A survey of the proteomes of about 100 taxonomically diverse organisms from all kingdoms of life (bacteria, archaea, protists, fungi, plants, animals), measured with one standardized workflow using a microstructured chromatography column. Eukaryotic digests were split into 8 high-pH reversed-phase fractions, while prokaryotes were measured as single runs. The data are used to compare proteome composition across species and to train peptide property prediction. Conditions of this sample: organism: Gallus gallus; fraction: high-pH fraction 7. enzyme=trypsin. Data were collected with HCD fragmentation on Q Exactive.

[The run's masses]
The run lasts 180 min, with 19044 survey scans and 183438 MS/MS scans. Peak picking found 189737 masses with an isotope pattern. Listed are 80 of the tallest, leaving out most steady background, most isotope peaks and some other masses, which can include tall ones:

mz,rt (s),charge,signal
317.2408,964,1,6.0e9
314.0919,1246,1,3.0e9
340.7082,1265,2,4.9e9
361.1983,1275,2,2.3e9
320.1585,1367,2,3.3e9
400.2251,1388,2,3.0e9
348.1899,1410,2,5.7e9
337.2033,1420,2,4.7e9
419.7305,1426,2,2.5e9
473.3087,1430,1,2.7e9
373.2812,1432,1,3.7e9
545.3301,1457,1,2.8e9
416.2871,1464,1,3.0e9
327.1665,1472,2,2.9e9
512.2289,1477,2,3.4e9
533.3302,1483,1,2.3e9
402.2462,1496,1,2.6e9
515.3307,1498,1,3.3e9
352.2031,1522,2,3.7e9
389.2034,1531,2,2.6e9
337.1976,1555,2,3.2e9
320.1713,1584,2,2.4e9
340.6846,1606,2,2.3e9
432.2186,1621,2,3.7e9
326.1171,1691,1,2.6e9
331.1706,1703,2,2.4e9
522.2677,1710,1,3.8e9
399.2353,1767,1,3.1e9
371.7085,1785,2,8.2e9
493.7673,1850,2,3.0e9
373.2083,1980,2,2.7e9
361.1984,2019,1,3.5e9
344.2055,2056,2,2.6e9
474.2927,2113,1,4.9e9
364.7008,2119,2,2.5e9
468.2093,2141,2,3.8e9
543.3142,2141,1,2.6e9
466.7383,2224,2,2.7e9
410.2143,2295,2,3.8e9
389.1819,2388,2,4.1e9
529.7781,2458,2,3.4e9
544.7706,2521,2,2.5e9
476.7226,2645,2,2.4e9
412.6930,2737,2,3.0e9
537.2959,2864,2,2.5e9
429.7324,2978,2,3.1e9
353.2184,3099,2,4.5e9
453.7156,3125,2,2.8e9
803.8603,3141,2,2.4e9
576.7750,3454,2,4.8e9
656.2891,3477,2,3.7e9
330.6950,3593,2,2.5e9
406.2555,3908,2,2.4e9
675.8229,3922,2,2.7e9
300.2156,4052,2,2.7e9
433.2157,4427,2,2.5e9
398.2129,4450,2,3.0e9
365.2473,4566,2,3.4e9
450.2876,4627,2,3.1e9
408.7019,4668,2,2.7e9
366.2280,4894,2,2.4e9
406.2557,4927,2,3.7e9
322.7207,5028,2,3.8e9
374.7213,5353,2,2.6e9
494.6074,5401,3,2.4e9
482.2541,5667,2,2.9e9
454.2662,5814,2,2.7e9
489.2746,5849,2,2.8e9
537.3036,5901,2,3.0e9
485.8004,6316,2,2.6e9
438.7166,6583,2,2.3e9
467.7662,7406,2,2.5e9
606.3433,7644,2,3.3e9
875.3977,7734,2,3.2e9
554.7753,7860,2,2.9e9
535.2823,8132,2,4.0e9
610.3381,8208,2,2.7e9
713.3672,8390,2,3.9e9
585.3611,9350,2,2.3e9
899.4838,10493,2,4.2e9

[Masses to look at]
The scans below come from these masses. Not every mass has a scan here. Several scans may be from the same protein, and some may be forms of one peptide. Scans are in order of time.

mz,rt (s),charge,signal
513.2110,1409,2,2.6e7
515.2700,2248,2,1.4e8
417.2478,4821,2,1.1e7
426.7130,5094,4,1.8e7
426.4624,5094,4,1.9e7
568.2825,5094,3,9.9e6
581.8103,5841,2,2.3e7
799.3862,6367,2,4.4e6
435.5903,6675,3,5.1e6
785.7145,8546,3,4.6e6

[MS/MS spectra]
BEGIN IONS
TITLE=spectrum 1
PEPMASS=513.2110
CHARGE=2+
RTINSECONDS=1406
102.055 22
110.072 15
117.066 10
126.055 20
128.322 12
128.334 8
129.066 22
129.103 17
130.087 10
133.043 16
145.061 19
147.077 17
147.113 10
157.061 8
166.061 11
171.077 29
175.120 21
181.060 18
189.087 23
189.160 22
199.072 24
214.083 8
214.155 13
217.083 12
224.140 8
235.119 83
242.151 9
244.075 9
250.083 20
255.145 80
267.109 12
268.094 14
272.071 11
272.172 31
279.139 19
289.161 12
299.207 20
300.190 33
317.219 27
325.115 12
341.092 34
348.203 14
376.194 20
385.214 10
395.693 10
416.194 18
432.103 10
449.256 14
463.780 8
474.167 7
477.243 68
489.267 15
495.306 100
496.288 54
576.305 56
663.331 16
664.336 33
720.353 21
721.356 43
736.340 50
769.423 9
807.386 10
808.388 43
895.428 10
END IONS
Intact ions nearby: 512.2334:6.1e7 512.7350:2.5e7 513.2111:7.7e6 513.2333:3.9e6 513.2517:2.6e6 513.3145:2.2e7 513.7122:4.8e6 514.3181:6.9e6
What each peak is:
175.120,y1 +R
289.161,y3 +GG
376.194,y4 +S
477.243,y5 +T
576.305,y6 +V
736.340,y7 +C[+57.0215]
272.071,b2-H2O
432.103,b3-H2O
102.055,a1
133.043,imm. C(cam)
Likeliest peptide: EC[+57.0215]C[+57.0215]VTSGGR [99%]

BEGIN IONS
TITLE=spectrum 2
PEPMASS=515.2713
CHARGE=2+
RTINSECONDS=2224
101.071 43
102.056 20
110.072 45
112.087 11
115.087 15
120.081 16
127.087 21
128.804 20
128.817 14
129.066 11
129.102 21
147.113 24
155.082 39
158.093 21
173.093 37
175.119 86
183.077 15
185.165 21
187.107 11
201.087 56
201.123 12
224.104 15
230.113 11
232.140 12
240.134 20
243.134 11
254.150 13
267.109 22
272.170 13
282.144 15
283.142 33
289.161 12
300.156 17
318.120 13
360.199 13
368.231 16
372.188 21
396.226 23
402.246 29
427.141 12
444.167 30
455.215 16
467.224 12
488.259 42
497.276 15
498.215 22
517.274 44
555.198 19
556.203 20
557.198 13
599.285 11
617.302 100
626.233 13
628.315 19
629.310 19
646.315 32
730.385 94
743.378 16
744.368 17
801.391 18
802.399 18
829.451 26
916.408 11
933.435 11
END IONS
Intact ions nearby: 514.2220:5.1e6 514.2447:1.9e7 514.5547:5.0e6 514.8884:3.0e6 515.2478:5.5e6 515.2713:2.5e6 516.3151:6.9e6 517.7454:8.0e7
What each peak is:
175.119,y1 +R
232.140,y2 +G
360.199,y3 +Q
488.259,y4 +Q
617.302,y5 +E
730.385,y6 +L
829.451,y7 +V
201.087,b2 +EA
300.156,b3 +V
158.093,y1-NH3
599.285,y5-H2O
183.077,b2-H2O
282.144,b3-H2O
102.056,a1
173.093,a2
101.071,imm. Q
112.087,imm. R-NH3
Likeliest peptide: EAVLEQQGR [99%]

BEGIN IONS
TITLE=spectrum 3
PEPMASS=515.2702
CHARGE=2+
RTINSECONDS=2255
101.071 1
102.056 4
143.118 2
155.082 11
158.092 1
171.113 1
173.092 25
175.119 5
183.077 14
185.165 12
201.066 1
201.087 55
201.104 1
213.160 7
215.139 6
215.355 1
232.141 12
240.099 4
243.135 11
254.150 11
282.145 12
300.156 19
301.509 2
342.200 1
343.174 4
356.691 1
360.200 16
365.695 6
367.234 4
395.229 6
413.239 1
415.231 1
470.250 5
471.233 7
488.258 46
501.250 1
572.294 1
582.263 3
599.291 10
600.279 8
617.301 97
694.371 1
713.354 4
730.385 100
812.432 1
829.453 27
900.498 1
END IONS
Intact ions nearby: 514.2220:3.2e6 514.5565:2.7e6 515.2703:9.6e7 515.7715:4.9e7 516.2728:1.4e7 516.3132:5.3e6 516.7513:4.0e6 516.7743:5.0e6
The same precursor as scan 2. The peaks in common include that scan's b3, y1, y2, y3, y4, y5, y6 and y7.
What each peak is:
175.119,y1 +R
232.141,y2 +G
360.200,y3 +Q
488.258,y4 +Q
617.301,y5 +E
730.385,y6 +L
365.695,y6²⁺
829.453,y7 +V
415.231,y7²⁺
900.498,y8 +A
201.087,b2 +EA
300.156,b3 +V
413.239,b4 +L
158.092,y1-NH3
343.174,y3-NH3
470.250,y4-H2O
471.233,y4-NH3
599.291,y5-H2O
600.279,y5-NH3
713.354,y6-NH3
356.691,y6-H2O²⁺
812.432,y7-NH3
183.077,b2-H2O
282.145,b3-H2O
395.229,b4-H2O
102.056,a1
173.092,a2
143.118,internal AV-CO
171.113,internal AV
185.165,internal VL-CO
213.160,internal VL
215.139,internal LE-CO
243.135,internal LE
342.200,internal VLE
101.071,imm. Q
Likeliest peptide: EAVLEQQGR [99%]

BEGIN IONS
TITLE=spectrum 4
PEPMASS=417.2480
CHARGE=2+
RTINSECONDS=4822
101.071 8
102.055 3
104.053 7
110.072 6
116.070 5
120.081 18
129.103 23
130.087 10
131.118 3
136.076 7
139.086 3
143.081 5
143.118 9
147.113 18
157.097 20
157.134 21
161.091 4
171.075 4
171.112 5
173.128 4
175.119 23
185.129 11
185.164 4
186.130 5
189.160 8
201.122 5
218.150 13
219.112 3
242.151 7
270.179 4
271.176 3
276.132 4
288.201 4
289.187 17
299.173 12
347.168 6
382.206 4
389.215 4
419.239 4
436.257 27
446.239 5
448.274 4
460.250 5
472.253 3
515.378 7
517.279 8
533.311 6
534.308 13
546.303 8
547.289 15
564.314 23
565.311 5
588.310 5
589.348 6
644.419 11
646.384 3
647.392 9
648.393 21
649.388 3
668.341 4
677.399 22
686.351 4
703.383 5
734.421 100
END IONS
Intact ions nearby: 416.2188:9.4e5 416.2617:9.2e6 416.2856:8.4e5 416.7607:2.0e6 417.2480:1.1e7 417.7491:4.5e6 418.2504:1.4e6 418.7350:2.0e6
What each peak is:
147.113,y1 +K
218.150,y2 +A
289.187,y3 +A
436.257,y4 +F
564.314,y5 +Q
677.399,y6 +L
734.421,y7 +G
157.097,b2 +VG
270.179,b3 +L
130.087,y1-NH3
201.122,y2-NH3
271.176,y3-H2O
547.289,y5-NH3
139.086,b2-H2O
129.103,a2
143.081,internal AA
143.118,internal GL-CO
171.112,internal GL
219.112,internal FA
242.151,internal LQ
276.132,internal QF
299.173,internal GLQ
389.215,internal LQF
446.239,internal GLQF
101.071,imm. Q
120.081,imm. F
Likeliest peptide: VGLQFAAK [99%]

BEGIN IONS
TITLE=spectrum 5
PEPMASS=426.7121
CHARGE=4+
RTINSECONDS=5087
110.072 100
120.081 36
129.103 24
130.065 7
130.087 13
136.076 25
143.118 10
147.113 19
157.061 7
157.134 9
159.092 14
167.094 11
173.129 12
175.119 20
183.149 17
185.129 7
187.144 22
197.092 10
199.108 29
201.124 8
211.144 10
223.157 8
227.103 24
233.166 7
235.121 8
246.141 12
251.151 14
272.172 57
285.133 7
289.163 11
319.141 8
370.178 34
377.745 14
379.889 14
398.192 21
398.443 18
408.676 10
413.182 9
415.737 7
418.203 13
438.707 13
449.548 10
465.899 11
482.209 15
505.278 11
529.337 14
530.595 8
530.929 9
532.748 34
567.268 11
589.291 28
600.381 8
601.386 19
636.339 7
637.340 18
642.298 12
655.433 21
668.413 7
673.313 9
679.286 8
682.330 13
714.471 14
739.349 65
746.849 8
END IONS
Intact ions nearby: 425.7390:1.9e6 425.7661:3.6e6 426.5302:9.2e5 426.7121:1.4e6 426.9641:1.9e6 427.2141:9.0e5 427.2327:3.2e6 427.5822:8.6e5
What each peak is:
175.119,y1 +R
289.163,y2 +N
418.203,y3 +E
642.298,y5 +SH
739.349,y6 +P
370.178,y6²⁺
438.707,y7²⁺ +H
532.748,y9²⁺ +ST
589.291,y10²⁺ +L
682.330,y11²⁺ +W
746.849,y12²⁺ +E
530.595,y13³⁺ +P
398.192,y13⁴⁺
211.144,b2 +LP
183.149,a2
413.182,internal PEW
110.072,imm. H
159.092,imm. W
398.443,y13⁴⁺ M+1
530.929,y13³⁺ M+1
Likeliest peptide: LPEWLSTHPSHENR selected as M+1 [99%]

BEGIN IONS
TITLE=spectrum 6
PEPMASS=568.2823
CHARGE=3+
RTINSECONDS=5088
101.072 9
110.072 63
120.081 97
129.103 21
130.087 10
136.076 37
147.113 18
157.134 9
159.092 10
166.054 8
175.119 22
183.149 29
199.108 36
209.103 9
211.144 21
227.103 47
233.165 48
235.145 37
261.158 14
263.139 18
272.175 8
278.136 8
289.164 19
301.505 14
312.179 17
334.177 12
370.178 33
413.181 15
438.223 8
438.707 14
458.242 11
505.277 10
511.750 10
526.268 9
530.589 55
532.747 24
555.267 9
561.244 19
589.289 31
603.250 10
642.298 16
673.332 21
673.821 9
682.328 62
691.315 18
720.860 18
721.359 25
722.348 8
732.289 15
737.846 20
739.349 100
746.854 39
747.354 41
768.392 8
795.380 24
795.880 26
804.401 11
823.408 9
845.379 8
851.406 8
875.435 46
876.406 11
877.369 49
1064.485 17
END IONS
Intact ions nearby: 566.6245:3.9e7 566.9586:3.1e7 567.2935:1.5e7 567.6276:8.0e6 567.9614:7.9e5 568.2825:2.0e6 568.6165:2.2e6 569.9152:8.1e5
What each peak is:
175.119,y1 +R
289.164,y2 +N
555.267,y4 +HE
278.136,y4²⁺
642.298,y5 +S
739.349,y6 +P
370.178,y6²⁺
876.406,y7 +H
438.707,y7²⁺
1064.485,y9 +ST
532.747,y9²⁺
589.289,y10²⁺ +L
682.328,y11²⁺ +W
746.854,y12²⁺ +E
795.380,y13²⁺ +P
530.589,y13³⁺
211.144,b2 +LP
526.268,b4 +EW
673.332,y11-H2O²⁺
673.821,y11-NH3²⁺
737.846,y12-H2O²⁺
183.149,a2
199.108,internal PE-CO
227.103,internal PE
413.181,internal PEW
110.072,imm. H
159.092,imm. W
747.354,y12²⁺ M+1
795.880,y13²⁺ M+1
Likeliest peptide: LPEWLSTHPSHENR [99%]

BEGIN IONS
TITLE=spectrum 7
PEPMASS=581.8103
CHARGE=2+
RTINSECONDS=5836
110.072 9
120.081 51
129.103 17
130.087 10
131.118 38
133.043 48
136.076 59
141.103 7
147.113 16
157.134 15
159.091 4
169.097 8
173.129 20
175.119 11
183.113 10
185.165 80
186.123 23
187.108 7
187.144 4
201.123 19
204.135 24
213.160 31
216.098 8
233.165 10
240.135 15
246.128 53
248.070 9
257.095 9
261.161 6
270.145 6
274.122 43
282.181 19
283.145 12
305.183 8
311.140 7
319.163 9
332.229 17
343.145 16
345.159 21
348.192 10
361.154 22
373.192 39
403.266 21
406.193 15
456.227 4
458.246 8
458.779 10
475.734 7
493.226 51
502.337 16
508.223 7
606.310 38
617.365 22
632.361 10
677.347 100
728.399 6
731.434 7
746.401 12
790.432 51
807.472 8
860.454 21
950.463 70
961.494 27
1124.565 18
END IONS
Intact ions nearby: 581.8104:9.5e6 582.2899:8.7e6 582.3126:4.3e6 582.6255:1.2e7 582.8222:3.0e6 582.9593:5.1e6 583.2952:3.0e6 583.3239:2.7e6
What each peak is:
147.113,y1 +K
204.135,y2 +G
319.163,y3 +D
406.193,y4 +S
493.226,y5 +S
606.310,y6 +I
677.347,y7 +A
790.432,y8 +I
950.463,y9 +C[+57.0215]
475.734,y9²⁺
213.160,b2 +VL
373.192,b3 +C[+57.0215]
129.103,y1-H2O
130.087,y1-NH3
186.123,y2-H2O
187.108,y2-NH3
185.165,a2
345.159,internal C[+57.0215]IA
458.246,internal LC[+57.0215]IA
133.043,imm. C(cam)
Likeliest peptide: VLC[+57.0215]IAISSDGK [99%]

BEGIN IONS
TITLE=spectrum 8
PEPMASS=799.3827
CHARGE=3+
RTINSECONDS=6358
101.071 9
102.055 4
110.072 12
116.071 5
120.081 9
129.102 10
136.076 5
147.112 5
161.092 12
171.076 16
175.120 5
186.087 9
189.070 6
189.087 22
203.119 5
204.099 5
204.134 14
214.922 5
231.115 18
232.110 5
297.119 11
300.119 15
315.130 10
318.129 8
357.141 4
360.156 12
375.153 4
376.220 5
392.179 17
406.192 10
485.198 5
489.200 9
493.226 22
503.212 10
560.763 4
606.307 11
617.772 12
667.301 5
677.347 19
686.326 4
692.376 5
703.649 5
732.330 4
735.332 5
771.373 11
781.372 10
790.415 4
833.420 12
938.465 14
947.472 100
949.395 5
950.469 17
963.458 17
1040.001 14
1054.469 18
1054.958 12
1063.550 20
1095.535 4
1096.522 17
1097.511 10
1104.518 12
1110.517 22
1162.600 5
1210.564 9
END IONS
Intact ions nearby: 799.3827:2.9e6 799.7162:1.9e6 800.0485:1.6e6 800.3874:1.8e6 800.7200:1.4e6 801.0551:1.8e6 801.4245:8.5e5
Compared with scan 7, this peptide measures about 1233.52 Da heavier. Shared peaks include that scan's y1, y2, y4, y5, y6, y7, y8 and y9.
What each peak is:
147.112,y1 +K
204.134,y2 +G
406.192,y4 +SD
493.226,y5 +S
606.307,y6 +I
677.347,y7 +A
790.415,y8 +I
950.469,y9 +C[+57.0215]
1063.550,y10 +L
1162.600,y11 +V
833.420,y16²⁺
947.472,y18²⁺ +PM
1040.001,y20²⁺ +GQ
1104.518,y21²⁺ +E
189.087,b2 +ST
318.129,b3 +E
375.153,b4 +G
503.212,b5 +Q
617.772,b12²⁺
667.301,b13²⁺ +V
129.102,y1-H2O
938.465,y18-H2O²⁺
1095.535,y21-H2O²⁺
171.076,b2-H2O
300.119,b3-H2O
357.141,b4-H2O
485.198,b5-H2O
161.092,a2
186.087,internal GQ
189.070,internal MG
297.119,internal EGQ-H2O
315.130,internal EGQ
101.071,imm. Q
102.055,imm. E
110.072,imm. H
Likeliest peptide: STEGQPMGHTAHVLC[+57.0215]IAISSDGK [99%]

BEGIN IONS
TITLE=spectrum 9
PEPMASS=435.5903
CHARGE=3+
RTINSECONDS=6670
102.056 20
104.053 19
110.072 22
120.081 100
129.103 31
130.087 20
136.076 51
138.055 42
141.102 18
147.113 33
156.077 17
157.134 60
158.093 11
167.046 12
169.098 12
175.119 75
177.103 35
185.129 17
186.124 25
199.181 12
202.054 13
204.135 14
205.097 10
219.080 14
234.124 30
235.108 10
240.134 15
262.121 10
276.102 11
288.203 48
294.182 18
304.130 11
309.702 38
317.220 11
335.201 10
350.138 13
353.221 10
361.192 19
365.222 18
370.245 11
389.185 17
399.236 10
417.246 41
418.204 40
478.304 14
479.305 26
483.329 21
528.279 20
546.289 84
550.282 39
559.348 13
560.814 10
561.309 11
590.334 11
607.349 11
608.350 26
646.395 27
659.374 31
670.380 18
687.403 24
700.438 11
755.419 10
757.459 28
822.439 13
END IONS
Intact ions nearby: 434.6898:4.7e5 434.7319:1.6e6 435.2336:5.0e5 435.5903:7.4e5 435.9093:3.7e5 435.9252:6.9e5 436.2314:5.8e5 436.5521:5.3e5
What each peak is:
175.119,y1 +R
288.203,y2 +L
417.246,y3 +E
546.289,y4 +E
659.374,y5 +L
822.439,y6 +Y
185.129,b2 +LA
370.245,b3 +K[+57.0215]
483.329,b4 +L
646.395,b5 +Y
158.093,y1-NH3
399.236,y3-H2O
528.279,y4-H2O
353.221,b3-NH3
157.134,a2
102.056,imm. E
136.076,imm. Y
Likeliest peptide: LAK[+57.0215]LYLEELR [90%]

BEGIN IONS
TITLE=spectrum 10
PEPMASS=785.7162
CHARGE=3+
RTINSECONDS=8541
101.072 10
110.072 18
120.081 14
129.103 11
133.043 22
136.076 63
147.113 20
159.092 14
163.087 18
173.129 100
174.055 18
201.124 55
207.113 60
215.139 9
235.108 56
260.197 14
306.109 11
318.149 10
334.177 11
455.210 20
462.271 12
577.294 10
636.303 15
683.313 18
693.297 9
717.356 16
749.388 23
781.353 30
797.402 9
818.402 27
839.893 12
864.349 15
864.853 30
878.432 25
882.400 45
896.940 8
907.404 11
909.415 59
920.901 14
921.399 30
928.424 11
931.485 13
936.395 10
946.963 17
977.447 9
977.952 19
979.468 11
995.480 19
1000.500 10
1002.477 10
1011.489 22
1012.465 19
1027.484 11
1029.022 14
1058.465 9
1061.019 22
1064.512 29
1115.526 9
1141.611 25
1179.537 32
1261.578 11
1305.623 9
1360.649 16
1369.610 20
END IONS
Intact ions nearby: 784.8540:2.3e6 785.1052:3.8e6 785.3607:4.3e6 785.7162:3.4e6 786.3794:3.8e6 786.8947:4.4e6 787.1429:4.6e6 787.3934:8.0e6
What each peak is:
462.271,y4
577.294,y5 +D
781.353,y7 +GM[+15.9949]
882.400,y8 +T
995.480,y9 +I
839.893,y15²⁺
946.963,y17²⁺ +TL
1011.489,y18²⁺ +E
1061.019,y19²⁺ +V
235.108,b2 +AY
334.177,b3 +V
1261.578,b11
1360.649,b12 +V
717.356,y7-CH4SO
818.402,y8-CH4SO
931.485,y9-CH4SO
1002.477,y18-H2O²⁺
1029.022,y19-CH4SO²⁺
1000.500,b9-H2O
207.113,a2
101.072,imm. Q
110.072,imm. H
120.081,imm. F
136.076,imm. Y
Likeliest peptide: AYVETLFGHQDVITGM[+15.9949]DSLSR [99%]

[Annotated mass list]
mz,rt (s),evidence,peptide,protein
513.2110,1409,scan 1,EC[+57.0215]C[+57.0215]VTSGGR,RRP9
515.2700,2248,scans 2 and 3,EAVLEQQGR,RRP9
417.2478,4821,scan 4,VGLQFAAK,OMA1
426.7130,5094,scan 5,LPEWLSTHPSHENR selected as M+1,OMA1
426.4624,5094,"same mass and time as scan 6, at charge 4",LPEWLSTHPSHENR,OMA1
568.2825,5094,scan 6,LPEWLSTHPSHENR,OMA1
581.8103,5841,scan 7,VLC[+57.0215]IAISSDGK,RRP9
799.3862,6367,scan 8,STEGQPMGHTAHVLC[+57.0215]IAISSDGK,RRP9
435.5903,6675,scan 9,LAK[+57.0215]LYLEELR,RRP9
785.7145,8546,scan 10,AYVETLFGHQDVITGM[+15.9949]DSLSR,RRP9

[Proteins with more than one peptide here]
- Scans 1, 2, 3, 7, 8, 9 and 10: 6 peptides of U3 small nucleolar RNA-interacting protein 2 (RRP9, A0A8V1AIT4). These scans cover residues 76-85, 113-121, 189-211 and 273-302 of its 479 residues.
- Scans 4, 5 and 6: 2 peptides of Metalloendopeptidase OMA1, mitochondrial (OMA1, A0A8V1A8W4). These scans cover residues 451-458 and 485-498 of its 564 residues.